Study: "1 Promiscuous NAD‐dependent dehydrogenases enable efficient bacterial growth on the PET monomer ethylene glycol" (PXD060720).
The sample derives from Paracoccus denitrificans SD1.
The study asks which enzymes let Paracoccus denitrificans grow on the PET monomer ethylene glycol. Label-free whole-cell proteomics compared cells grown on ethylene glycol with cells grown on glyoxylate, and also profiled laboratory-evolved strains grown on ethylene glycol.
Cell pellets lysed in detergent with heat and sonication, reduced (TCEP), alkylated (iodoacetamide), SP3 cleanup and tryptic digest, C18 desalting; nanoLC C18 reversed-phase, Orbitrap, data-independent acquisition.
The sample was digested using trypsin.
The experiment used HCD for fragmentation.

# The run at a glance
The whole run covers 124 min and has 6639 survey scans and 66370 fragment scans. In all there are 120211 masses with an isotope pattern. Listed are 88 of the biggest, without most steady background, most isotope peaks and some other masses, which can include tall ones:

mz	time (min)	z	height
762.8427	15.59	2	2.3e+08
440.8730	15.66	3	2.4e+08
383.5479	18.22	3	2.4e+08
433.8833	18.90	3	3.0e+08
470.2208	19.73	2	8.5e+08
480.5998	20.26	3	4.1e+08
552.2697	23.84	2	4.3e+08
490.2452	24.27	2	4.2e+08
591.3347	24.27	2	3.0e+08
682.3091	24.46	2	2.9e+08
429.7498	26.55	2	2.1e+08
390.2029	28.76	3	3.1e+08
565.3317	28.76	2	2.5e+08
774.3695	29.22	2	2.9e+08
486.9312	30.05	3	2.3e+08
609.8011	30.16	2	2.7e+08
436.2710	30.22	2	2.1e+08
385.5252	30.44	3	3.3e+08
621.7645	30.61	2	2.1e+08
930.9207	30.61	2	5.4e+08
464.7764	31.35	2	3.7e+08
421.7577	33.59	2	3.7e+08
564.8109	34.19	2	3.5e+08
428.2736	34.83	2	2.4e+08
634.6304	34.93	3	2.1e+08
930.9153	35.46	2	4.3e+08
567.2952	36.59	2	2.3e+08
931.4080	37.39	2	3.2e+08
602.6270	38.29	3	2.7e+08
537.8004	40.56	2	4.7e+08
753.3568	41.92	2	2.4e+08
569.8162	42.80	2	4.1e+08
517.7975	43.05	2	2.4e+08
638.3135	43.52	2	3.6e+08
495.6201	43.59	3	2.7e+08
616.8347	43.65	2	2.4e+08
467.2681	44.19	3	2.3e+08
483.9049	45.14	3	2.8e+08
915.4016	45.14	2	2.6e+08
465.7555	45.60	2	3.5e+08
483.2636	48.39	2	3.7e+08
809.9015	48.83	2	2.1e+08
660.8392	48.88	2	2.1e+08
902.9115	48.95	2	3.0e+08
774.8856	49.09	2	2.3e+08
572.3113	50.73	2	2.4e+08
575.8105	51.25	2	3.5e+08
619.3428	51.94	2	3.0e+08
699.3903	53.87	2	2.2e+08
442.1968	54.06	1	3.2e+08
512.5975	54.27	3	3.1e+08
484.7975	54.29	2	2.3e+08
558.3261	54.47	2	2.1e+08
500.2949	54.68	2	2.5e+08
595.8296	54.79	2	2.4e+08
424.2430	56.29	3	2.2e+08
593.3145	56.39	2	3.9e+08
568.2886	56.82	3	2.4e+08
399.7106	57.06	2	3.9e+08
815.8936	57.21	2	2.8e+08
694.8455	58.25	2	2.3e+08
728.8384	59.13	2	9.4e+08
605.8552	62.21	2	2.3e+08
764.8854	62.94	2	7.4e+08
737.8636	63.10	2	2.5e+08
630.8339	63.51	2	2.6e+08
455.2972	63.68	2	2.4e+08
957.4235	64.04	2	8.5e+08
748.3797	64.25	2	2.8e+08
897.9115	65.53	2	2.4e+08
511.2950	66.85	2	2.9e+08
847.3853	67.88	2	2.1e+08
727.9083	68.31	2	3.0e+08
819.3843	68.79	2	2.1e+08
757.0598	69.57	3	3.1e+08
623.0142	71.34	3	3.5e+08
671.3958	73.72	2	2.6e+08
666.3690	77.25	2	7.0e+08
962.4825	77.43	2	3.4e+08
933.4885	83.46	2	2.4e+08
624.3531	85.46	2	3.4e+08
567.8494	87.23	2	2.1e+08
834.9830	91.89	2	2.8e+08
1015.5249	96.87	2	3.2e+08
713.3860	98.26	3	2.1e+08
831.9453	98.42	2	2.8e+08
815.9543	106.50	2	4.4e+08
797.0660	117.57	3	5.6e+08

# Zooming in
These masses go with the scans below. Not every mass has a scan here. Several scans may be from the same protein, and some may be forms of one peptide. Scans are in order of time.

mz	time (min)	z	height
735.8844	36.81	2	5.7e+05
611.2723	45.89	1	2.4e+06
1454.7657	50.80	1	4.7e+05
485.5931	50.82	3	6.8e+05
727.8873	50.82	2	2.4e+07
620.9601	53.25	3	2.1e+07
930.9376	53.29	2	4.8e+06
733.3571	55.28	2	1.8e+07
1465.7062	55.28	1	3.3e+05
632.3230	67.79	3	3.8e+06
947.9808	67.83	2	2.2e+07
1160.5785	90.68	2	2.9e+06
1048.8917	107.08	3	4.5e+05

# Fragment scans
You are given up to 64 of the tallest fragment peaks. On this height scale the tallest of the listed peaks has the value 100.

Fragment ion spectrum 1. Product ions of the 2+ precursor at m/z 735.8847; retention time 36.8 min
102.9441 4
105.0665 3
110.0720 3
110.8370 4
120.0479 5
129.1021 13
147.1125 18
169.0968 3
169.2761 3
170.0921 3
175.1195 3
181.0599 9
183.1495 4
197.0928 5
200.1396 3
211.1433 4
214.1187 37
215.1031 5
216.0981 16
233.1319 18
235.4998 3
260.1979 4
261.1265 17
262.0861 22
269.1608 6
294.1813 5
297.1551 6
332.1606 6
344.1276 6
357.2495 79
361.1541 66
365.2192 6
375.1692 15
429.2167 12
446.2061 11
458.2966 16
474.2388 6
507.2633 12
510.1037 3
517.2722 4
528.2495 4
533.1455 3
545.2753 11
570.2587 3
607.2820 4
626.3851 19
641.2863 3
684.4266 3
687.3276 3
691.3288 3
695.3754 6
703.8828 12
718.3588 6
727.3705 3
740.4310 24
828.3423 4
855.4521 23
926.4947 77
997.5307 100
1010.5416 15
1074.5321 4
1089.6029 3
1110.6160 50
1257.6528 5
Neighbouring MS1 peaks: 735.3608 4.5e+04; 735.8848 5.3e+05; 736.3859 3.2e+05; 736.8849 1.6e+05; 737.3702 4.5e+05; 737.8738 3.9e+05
Fragment ions: {"129.1021": "y1-H2O", "147.1125": "y1", "169.0968": "internal PA", "183.1495": "internal PL-CO", "197.0928": "b2-NH3", "211.1433": "internal PL", "214.1187": "b2", "233.1319": "internal M(ox)L-CO", "260.1979": "y2", "261.1265": "internal M(ox)L", "262.0861": "internal NM(ox)", "297.1551": "b3-CH4SO", "344.1276": "b3-NH3", "357.2495": "y3", "361.1541": "b3", "375.1692": "internal NM(ox)L", "446.2061": "internal NM(ox)LA", "458.2966": "y4", "474.2388": "b4", "528.2495": "b5-NH3", "545.2753": "b5", "626.3851": "y6", "703.8828": "p-CH4SO++", "727.3705": "p-NH3++", "740.4310": "y7", "855.4521": "y8", "926.4947": "y9", "997.5307": "y10", "1110.6160": "y11", "1257.6528": "y12"}
Match: VNM(ox)LAADNPATPLK [0.99]

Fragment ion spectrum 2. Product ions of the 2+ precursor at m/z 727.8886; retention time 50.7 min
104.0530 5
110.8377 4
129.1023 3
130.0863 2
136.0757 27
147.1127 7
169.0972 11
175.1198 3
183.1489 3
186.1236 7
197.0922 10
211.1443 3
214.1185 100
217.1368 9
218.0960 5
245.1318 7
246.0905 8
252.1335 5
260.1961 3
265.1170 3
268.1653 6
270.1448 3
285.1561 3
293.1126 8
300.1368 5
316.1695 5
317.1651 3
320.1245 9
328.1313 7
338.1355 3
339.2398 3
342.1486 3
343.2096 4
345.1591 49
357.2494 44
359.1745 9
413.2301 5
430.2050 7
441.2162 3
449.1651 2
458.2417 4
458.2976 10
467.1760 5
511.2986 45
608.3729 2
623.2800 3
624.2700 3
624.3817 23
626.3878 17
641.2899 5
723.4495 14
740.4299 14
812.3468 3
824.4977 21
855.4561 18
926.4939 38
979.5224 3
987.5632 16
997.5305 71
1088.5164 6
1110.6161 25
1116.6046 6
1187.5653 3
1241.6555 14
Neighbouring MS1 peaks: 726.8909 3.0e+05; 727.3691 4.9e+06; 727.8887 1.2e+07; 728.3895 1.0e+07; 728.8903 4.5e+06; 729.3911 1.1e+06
Compared with scan 1, the neutral mass is about 15.99 Da lighter. Recurring here: that scan's y3, y4, y6, y7, y8, y9, y10 and y11. Shifted by that mass: scan 1's b3 to 345.1591, b4 to 458.2417, y12 to 1241.6555.
Fragment ions: {"104.0530": "imm M", "129.1023": "y1-H2O", "130.0863": "y1-NH3", "147.1127": "y1", "169.0972": "internal PA", "183.1489": "internal PL-CO", "186.1236": "a2", "197.0922": "b2-NH3", "211.1443": "internal PL", "214.1185": "b2", "217.1368": "internal ML-CO", "218.0960": "internal NM-CO", "245.1318": "internal ML", "246.0905": "internal NM", "252.1335": "internal PAT-H2O", "260.1961": "y2", "270.1448": "internal PAT", "316.1695": "internal MLA", "317.1651": "a3", "328.1313": "b3-NH3", "339.2398": "y3-H2O", "345.1591": "b3", "357.2494": "y3", "359.1745": "internal NML", "441.2162": "b4-NH3", "458.2417": "b4", "458.2976": "y4", "608.3729": "y6-H2O", "626.3878": "y6", "740.4299": "y7", "855.4561": "y8", "926.4939": "y9", "979.5224": "y10-H2O", "997.5305": "y10", "1110.6161": "y11", "1241.6555": "y12"}
Match: VNMLAADNPATPLK [0.99]
Further peaks fit a co-eluting peptide: SSYEYTVIPAPAR (2+, m/z 727.37): y1 175.1198, b3 338.1355, y3 343.2096, b4 467.1760, y5 511.2986, y6 624.3817, y7 723.4495, y8 824.4977, y9 987.5632, y10 1116.6046

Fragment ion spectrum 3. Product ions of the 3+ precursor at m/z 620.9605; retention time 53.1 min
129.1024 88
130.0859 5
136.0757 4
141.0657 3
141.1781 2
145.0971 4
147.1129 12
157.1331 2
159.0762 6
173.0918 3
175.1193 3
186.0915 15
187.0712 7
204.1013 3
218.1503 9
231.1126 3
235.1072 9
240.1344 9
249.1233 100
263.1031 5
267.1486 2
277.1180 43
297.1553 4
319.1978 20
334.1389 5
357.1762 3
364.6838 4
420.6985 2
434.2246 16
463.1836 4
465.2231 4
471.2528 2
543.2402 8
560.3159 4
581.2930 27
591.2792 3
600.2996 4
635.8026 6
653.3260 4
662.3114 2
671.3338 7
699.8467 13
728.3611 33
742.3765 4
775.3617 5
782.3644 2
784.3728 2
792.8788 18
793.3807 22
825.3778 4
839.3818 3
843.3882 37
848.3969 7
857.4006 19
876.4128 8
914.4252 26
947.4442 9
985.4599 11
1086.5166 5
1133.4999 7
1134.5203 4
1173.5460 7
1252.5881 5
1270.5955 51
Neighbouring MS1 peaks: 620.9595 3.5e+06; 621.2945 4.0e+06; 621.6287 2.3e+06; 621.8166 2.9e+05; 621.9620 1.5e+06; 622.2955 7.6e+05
Fragment ions: {"129.1024": "y1-H2O", "130.0859": "y1-NH3", "145.0971": "internal TA-CO", "147.1129": "y1", "159.0762": "internal EG-CO", "173.0918": "internal TA", "187.0712": "internal EG", "218.1503": "y2", "235.1072": "internal DF-CO", "249.1233": "a2", "263.1031": "internal DF", "277.1180": "b2", "319.1978": "y3", "334.1389": "b3", "357.1762": "internal PSTA", "364.6838": "y6++", "434.2246": "y4", "463.1836": "b4", "465.2231": "b9-H2O++", "543.2402": "internal PSTAAD", "581.2930": "y5", "591.2792": "b5", "635.8026": "y12++", "699.8467": "y13++", "728.3611": "y6", "775.3617": "b7", "784.3728": "y15-NH3++", "792.8788": "y15++", "793.3807": "y15++ iso1", "825.3778": "y7-H2O", "843.3882": "y7", "848.3969": "y16-H2O++", "857.4006": "y16++", "876.4128": "b8", "914.4252": "y8", "947.4442": "b9", "985.4599": "y9", "1086.5166": "y10", "1133.4999": "b11", "1173.5460": "y11", "1252.5881": "y12-H2O", "1270.5955": "y12"}
Match: FEGEKPSTAADFFDTAK [0.99]

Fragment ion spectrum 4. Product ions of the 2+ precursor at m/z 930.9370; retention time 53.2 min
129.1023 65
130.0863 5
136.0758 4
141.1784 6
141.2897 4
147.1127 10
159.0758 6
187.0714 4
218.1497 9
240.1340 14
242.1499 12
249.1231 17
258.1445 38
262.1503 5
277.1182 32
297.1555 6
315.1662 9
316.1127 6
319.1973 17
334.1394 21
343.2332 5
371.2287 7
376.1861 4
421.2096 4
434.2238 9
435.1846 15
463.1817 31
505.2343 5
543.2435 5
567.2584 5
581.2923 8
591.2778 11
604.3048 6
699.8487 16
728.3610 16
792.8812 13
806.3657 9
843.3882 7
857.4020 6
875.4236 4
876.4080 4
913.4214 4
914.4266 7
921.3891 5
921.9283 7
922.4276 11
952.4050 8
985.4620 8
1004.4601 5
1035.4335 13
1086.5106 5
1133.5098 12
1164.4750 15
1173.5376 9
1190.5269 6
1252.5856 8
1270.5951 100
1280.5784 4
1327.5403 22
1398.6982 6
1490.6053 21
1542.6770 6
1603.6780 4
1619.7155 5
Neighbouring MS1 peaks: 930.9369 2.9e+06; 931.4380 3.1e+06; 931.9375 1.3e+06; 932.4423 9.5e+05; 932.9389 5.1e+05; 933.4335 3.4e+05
Same neutral mass as scan 3, in a different charge state and at about the same time. The peaks in common include scan 3's y8, y9, y10, y11, y12, y13++, y15++ and y16++.
Fragment ions: {"129.1023": "y1-H2O", "130.0863": "y1-NH3", "147.1127": "y1", "159.0758": "internal EG-CO", "187.0714": "internal EG", "218.1497": "y2", "240.1340": "internal EK-H2O", "249.1231": "a2", "258.1445": "internal EK", "277.1182": "b2", "297.1555": "internal GEK-H2O", "315.1662": "internal GEK", "316.1127": "internal EGE", "319.1973": "y3", "334.1394": "b3", "434.2238": "y4", "435.1846": "a4", "463.1817": "b4", "543.2435": "internal PSTAAD", "567.2584": "b11++", "581.2923": "y5", "591.2778": "b5", "699.8487": "y13++", "728.3610": "y6", "792.8812": "y15++", "843.3882": "y7", "857.4020": "y16++", "876.4080": "b8", "914.4266": "y8", "921.9283": "p-H2O++", "922.4276": "p-NH3++", "985.4620": "y9", "1086.5106": "y10", "1133.5098": "b11", "1173.5376": "y11", "1252.5856": "y12-H2O", "1270.5951": "y12", "1280.5784": "b12", "1398.6982": "y13", "1542.6770": "b14"}
Match: FEGEKPSTAADFFDTAK [0.99]

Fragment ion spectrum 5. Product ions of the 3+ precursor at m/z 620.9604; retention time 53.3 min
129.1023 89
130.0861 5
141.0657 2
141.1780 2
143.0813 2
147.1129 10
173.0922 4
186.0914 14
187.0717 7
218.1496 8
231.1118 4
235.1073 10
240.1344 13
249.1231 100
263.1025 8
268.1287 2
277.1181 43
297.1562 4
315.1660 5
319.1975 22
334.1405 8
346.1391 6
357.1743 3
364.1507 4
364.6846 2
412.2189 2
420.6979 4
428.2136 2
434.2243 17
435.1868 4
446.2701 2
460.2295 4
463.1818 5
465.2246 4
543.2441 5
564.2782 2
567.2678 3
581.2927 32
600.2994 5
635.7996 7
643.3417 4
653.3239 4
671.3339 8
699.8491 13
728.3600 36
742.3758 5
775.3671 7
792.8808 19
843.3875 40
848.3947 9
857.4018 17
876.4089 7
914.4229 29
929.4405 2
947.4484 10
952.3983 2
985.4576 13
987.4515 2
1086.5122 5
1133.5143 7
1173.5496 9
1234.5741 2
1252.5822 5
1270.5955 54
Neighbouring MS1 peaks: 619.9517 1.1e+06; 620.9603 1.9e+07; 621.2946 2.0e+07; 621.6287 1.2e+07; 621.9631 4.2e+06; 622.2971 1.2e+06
The same neutral mass as scan 4, in a different charge state and at about the same time. Recurring here: that scan's y8, y9, y10, y11, y12, y13++, y15++ and y16++.
Fragment ions: {"129.1023": "y1-H2O", "130.0861": "y1-NH3", "143.0813": "internal AA", "147.1129": "y1", "173.0922": "internal TA", "187.0717": "internal EG", "218.1496": "y2", "235.1073": "internal DF-CO", "249.1231": "a2", "263.1025": "internal DF", "277.1181": "b2", "297.1562": "internal GEK-H2O", "315.1660": "internal GEK", "319.1975": "y3", "334.1405": "b3", "346.1391": "internal FDT-H2O", "357.1743": "internal PSTA", "364.1507": "internal FDT", "364.6846": "y6++", "412.2189": "internal GEKP", "428.2136": "internal PSTAA", "434.2243": "y4", "435.1868": "a4", "463.1818": "b4", "465.2246": "b9-H2O++", "543.2441": "internal PSTAAD", "581.2927": "y5", "635.7996": "y12++", "699.8491": "y13++", "728.3600": "y6", "775.3671": "b7", "792.8808": "y15++", "843.3875": "y7", "848.3947": "y16-H2O++", "857.4018": "y16++", "876.4089": "b8", "914.4229": "y8", "929.4405": "b9-H2O", "947.4484": "b9", "985.4576": "y9", "1086.5122": "y10", "1133.5143": "b11", "1173.5496": "y11", "1252.5822": "y12-H2O", "1270.5955": "y12"}
Match: FEGEKPSTAADFFDTAK [0.99]

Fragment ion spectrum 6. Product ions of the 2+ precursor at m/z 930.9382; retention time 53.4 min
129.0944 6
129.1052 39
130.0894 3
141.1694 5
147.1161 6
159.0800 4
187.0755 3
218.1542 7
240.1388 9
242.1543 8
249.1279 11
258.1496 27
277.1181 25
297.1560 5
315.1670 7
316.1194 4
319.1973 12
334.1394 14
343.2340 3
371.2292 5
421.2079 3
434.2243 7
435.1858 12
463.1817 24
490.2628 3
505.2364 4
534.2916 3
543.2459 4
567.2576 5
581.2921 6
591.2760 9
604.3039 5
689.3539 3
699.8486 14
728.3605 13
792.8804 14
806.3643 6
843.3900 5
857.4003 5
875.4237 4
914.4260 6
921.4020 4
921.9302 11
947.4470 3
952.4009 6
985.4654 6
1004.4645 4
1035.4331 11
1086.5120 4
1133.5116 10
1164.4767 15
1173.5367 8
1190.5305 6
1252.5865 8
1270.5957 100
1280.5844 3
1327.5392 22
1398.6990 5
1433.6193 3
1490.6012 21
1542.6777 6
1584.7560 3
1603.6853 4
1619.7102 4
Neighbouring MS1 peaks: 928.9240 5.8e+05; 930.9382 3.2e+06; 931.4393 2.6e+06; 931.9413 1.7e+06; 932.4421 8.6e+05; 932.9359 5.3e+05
Same neutral mass as scan 3, at another charge and at about the same time. Recurring here: scan 3's y8, y9, y10, y11, y12, y13++, y15++ and y16++.
Fragment ions: {"277.1181": "b2", "297.1560": "internal GEK-H2O", "315.1670": "internal GEK", "319.1973": "y3", "334.1394": "b3", "434.2243": "y4", "435.1858": "a4", "463.1817": "b4", "567.2576": "b11++", "581.2921": "y5", "591.2760": "b5", "699.8486": "y13++", "728.3605": "y6", "792.8804": "y15++", "843.3900": "y7", "857.4003": "y16++", "914.4260": "y8", "921.9302": "p-H2O++", "947.4470": "b9", "985.4654": "y9", "1086.5120": "y10", "1133.5116": "b11", "1173.5367": "y11", "1252.5865": "y12-H2O", "1270.5957": "y12", "1280.5844": "b12", "1398.6990": "y13", "1542.6777": "b14", "1584.7560": "y15"}
Match: FEGEKPSTAADFFDTAK [0.99]
Further peaks fit a co-eluting peptide: TGVIYYENDSDVNESR (2+, m/z 930.91): b4 371.2292, y4 505.2364, b5 534.2916, y5 604.3039, y7 806.3643, y9 1035.4331, y10 1164.4767, y11 1327.5392, y12 1490.6012, y13 1603.6853

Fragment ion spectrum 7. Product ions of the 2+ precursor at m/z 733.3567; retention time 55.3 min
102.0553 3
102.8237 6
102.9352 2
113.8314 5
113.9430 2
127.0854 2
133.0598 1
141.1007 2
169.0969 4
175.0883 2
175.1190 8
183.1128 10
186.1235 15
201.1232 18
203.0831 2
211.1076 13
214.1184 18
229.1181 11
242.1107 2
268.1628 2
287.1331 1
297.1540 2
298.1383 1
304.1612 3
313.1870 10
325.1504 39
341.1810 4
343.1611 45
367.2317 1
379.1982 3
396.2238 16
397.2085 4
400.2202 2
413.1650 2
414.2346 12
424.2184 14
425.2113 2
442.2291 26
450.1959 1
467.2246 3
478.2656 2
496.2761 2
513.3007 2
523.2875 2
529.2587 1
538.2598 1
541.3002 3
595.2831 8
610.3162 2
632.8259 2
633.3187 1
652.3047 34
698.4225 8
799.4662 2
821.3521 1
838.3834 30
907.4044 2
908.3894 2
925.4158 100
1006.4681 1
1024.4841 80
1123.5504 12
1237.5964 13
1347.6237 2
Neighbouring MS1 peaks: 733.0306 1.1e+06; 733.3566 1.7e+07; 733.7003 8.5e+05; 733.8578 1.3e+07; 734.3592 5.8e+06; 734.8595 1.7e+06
Fragment ions: {"102.0553": "a1", "175.1190": "y1", "186.1235": "internal VN-CO", "201.1232": "a2", "211.1076": "b2-H2O", "214.1184": "internal VN", "229.1181": "b2", "287.1331": "y2-NH3", "304.1612": "y2", "313.1870": "internal VNV", "325.1504": "b3-H2O", "343.1611": "b3", "400.2202": "internal NVVS", "414.2346": "a4", "424.2184": "b4-H2O", "442.2291": "b4", "450.1959": "y3-NH3", "467.2246": "y3", "513.3007": "a5", "523.2875": "b5-H2O", "538.2598": "y4", "541.3002": "b5", "595.2831": "y5", "610.3162": "b6-H2O", "652.3047": "y6", "821.3521": "y7-NH3", "838.3834": "y7", "907.4044": "y8-H2O", "908.3894": "y8-NH3", "925.4158": "y8", "1006.4681": "y9-H2O", "1024.4841": "y9", "1123.5504": "y10", "1237.5964": "y11"}
Match: EVNVVSWGGAYER [0.99]

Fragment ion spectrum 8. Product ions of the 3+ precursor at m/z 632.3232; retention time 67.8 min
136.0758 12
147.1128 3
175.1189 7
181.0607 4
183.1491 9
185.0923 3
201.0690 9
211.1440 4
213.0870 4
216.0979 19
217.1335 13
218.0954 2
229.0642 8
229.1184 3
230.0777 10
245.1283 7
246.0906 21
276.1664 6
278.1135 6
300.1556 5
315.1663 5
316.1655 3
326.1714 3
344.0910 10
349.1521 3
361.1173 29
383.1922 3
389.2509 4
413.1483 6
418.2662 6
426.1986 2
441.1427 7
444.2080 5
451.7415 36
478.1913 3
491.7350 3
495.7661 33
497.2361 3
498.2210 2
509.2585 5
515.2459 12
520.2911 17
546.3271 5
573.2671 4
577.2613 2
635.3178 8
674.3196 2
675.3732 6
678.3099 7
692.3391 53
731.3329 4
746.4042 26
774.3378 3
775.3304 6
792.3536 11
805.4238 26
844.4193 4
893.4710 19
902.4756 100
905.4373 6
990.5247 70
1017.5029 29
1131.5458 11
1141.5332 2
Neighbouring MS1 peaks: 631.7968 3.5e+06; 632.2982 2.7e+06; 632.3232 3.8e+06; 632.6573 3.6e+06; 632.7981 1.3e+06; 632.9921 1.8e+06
Fragment ions: {"136.0758": "imm Y", "147.1128": "y1", "216.0979": "b2", "300.1556": "internal VEA", "315.1663": "b3", "316.1655": "internal PFA", "349.1521": "internal AYN", "418.2662": "y4", "426.1986": "b4-H2O", "444.2080": "b4", "478.1913": "internal EAYN", "495.7661": "y9++", "497.2361": "b5-H2O", "498.2210": "b5-NH3", "515.2459": "b5", "546.3271": "y5", "573.2671": "internal PFAEQ", "675.3732": "y6", "678.3099": "b6", "746.4042": "y7", "774.3378": "b7-H2O", "775.3304": "b7-NH3", "792.3536": "b7", "893.4710": "y8", "905.4373": "b8", "990.5247": "y9", "1131.5458": "b10-H2O"}
Match: SQVEAYNIPFAEQTGIK [0.99]

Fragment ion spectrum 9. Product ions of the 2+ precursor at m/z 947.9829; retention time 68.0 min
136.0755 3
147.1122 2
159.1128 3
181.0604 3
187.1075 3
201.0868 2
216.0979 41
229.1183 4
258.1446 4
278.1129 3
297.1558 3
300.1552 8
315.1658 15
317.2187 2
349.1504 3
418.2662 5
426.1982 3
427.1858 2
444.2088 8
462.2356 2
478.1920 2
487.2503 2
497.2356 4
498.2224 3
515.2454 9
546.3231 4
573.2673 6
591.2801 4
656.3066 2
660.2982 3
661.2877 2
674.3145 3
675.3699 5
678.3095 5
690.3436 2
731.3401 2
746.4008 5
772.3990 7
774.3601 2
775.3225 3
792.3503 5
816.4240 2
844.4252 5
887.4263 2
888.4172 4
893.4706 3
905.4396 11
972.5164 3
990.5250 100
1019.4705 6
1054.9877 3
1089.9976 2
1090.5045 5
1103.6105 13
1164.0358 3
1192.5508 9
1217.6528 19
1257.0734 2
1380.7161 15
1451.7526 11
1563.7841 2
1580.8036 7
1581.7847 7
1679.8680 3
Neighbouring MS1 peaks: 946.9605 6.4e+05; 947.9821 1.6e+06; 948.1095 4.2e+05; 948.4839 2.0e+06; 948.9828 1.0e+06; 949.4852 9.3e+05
Same neutral mass as scan 8, at another charge and at about the same time. Shared peaks include that scan's b8, y1, y4, y5, y6, y7, y8 and y9.
Fragment ions: {"136.0755": "imm Y", "147.1122": "y1", "201.0868": "internal EA", "216.0979": "b2", "229.1183": "internal VE", "278.1129": "internal YN", "297.1558": "b3-H2O", "300.1552": "internal VEA", "315.1658": "b3", "317.2187": "y3", "349.1504": "internal AYN", "418.2662": "y4", "426.1982": "b4-H2O", "427.1858": "b4-NH3", "444.2088": "b4", "462.2356": "internal AYNI", "478.1920": "internal EAYN", "487.2503": "y9-NH3++", "497.2356": "b5-H2O", "498.2224": "b5-NH3", "515.2454": "b5", "546.3231": "y5", "573.2673": "internal PFAEQ", "660.2982": "b6-H2O", "661.2877": "b6-NH3", "674.3145": "internal PFAEQT", "675.3699": "y6", "678.3095": "b6", "746.4008": "y7", "775.3225": "b7-NH3", "792.3503": "b7", "887.4263": "b8-H2O", "888.4172": "b8-NH3", "893.4706": "y8", "905.4396": "b8", "972.5164": "y9-H2O", "990.5250": "y9", "1103.6105": "y10", "1217.6528": "y11", "1380.7161": "y12", "1451.7526": "y13", "1580.8036": "y14", "1679.8680": "y15"}
Match: SQVEAYNIPFAEQTGIK [0.99]

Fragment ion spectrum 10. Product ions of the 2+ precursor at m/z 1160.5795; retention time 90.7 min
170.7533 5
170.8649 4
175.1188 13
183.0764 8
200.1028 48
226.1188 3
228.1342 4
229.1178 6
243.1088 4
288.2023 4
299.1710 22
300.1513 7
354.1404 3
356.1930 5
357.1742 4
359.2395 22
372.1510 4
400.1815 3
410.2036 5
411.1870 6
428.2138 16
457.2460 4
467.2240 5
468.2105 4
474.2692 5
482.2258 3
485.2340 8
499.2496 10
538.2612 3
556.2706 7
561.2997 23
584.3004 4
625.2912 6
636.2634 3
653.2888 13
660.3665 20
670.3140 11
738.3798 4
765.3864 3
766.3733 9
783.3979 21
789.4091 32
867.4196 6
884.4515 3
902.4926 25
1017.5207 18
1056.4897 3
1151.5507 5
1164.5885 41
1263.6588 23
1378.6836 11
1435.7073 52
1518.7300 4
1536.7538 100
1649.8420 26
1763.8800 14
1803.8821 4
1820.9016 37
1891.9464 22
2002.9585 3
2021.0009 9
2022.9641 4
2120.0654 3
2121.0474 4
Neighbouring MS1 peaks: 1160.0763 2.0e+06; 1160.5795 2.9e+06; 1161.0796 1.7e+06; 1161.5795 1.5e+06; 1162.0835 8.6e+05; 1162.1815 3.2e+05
Fragment ions: {"175.1188": "y1", "183.0764": "b2-NH3", "200.1028": "b2", "228.1342": "internal QV", "229.1178": "internal VE", "243.1088": "internal AGN", "288.2023": "y2", "299.1710": "b3", "356.1930": "internal AGNI", "357.1742": "internal QVE", "359.2395": "y3", "372.1510": "internal EAGN", "410.2036": "b4-H2O", "411.1870": "b4-NH3", "428.2138": "b4", "474.2692": "y4", "482.2258": "b5-NH3", "499.2496": "b5", "538.2612": "b6-H2O", "556.2706": "b6", "561.2997": "y5", "653.2888": "b7-NH3", "660.3665": "y6", "670.3140": "b7", "765.3864": "b8-H2O", "766.3733": "b8-NH3", "783.3979": "b8", "789.4091": "y7", "867.4196": "b9-NH3", "884.4515": "b9", "902.4926": "y8", "1017.5207": "y9", "1056.4897": "b11", "1164.5885": "y10", "1263.6588": "y11", "1378.6836": "y12", "1435.7073": "y13", "1518.7300": "y14-H2O", "1536.7538": "y14", "1649.8420": "y15", "1763.8800": "y16", "1803.8821": "y17-NH3", "1820.9016": "y17", "1891.9464": "y18", "2002.9585": "y19-H2O", "2120.0654": "y20"}
Match: AQVEAGNITGDVFDIEVSDAIR selected as M+1 [0.99]

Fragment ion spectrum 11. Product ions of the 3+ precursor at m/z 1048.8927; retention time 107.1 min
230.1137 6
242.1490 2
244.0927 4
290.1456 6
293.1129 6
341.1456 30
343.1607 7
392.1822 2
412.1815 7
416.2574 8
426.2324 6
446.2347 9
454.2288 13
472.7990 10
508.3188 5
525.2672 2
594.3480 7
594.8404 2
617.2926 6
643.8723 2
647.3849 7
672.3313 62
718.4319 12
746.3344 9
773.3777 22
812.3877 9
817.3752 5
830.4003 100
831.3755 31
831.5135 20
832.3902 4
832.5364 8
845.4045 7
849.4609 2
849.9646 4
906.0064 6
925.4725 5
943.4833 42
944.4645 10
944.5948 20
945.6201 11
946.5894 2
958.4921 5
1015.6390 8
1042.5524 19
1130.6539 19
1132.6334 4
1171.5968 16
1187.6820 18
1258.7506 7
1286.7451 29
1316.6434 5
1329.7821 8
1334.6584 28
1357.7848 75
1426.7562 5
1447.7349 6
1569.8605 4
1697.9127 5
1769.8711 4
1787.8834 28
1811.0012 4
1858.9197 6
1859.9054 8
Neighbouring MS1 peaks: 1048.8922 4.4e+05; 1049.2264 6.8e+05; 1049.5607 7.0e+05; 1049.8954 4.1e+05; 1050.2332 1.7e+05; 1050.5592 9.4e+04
Fragment ions: {"242.1490": "internal QI", "244.0927": "internal DQ", "290.1456": "y2", "293.1129": "internal YE", "341.1456": "internal PDQ", "343.1607": "internal ADGV", "392.1822": "internal YEV", "412.1815": "internal APDQ", "416.2574": "b7++", "446.2347": "y4", "454.2288": "internal PDQI", "472.7990": "b8++", "508.3188": "b9++", "594.3480": "b11++", "617.2926": "internal PDQIY", "643.8723": "b12++", "647.3849": "b5", "672.3313": "y6", "718.4319": "b6", "746.3344": "internal PDQIYE", "773.3777": "y7", "812.3877": "y8-H2O", "830.4003": "y8", "831.5135": "b7", "849.4609": "b16++", "849.9646": "b16++ iso1", "906.0064": "b17++", "925.4725": "y9-H2O", "943.4833": "y9", "944.5948": "b8", "1015.6390": "b9", "1042.5524": "y10", "1130.6539": "b10", "1171.5968": "y11", "1187.6820": "b11", "1258.7506": "a12", "1286.7451": "b12", "1316.6434": "y12-H2O", "1329.7821": "a13", "1334.6584": "y12", "1357.7848": "b13", "1447.7349": "y13", "1569.8605": "b15", "1697.9127": "b16", "1769.8711": "y16-H2O", "1787.8834": "y16", "1811.0012": "b17", "1858.9197": "y17"}
Match: RTLYLALIADGVAPDQIYEVLGTPEGVDR [0.99]

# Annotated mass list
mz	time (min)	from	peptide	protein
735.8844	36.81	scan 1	VNM(ox)LAADNPATPLK	Polyamine ABC trasnporter, periplasmic polyamine-binding protein (A1B3Z9)
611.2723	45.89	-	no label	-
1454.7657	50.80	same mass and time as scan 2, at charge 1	VNMLAADNPATPLK	Polyamine ABC trasnporter, periplasmic polyamine-binding protein (A1B3Z9)
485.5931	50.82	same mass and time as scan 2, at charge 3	VNMLAADNPATPLK	Polyamine ABC trasnporter, periplasmic polyamine-binding protein (A1B3Z9)
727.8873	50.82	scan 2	VNMLAADNPATPLK	Polyamine ABC trasnporter, periplasmic polyamine-binding protein (A1B3Z9)
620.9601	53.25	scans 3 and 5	FEGEKPSTAADFFDTAK	Polyamine ABC trasnporter, periplasmic polyamine-binding protein (A1B3Z9)
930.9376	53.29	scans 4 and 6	FEGEKPSTAADFFDTAK	Polyamine ABC trasnporter, periplasmic polyamine-binding protein (A1B3Z9)
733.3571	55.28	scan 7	EVNVVSWGGAYER	Polyamine ABC trasnporter, periplasmic polyamine-binding protein (A1B3Z9)
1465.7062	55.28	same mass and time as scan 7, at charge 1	EVNVVSWGGAYER	Polyamine ABC trasnporter, periplasmic polyamine-binding protein (A1B3Z9)
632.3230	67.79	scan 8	SQVEAYNIPFAEQTGIK	Polyamine ABC trasnporter, periplasmic polyamine-binding protein (A1B3Z9)
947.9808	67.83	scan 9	SQVEAYNIPFAEQTGIK	Polyamine ABC trasnporter, periplasmic polyamine-binding protein (A1B3Z9)
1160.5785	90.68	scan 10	AQVEAGNITGDVFDIEVSDAIR selected as M+1	Polyamine ABC trasnporter, periplasmic polyamine-binding protein (A1B3Z9)
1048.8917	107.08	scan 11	RTLYLALIADGVAPDQIYEVLGTPEGVDR	Polyamine ABC trasnporter, periplasmic polyamine-binding protein (A1B3Z9)

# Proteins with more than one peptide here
- Scans 1, 2, 3, 4, 5, 6, 7, 8, 9, 10 and 11: 6 peptides of Polyamine ABC trasnporter, periplasmic polyamine-binding protein (Pden_2151, A1B3Z9). These scans cover residues 24-89, 143-159 and 172-200 of its 359 residues.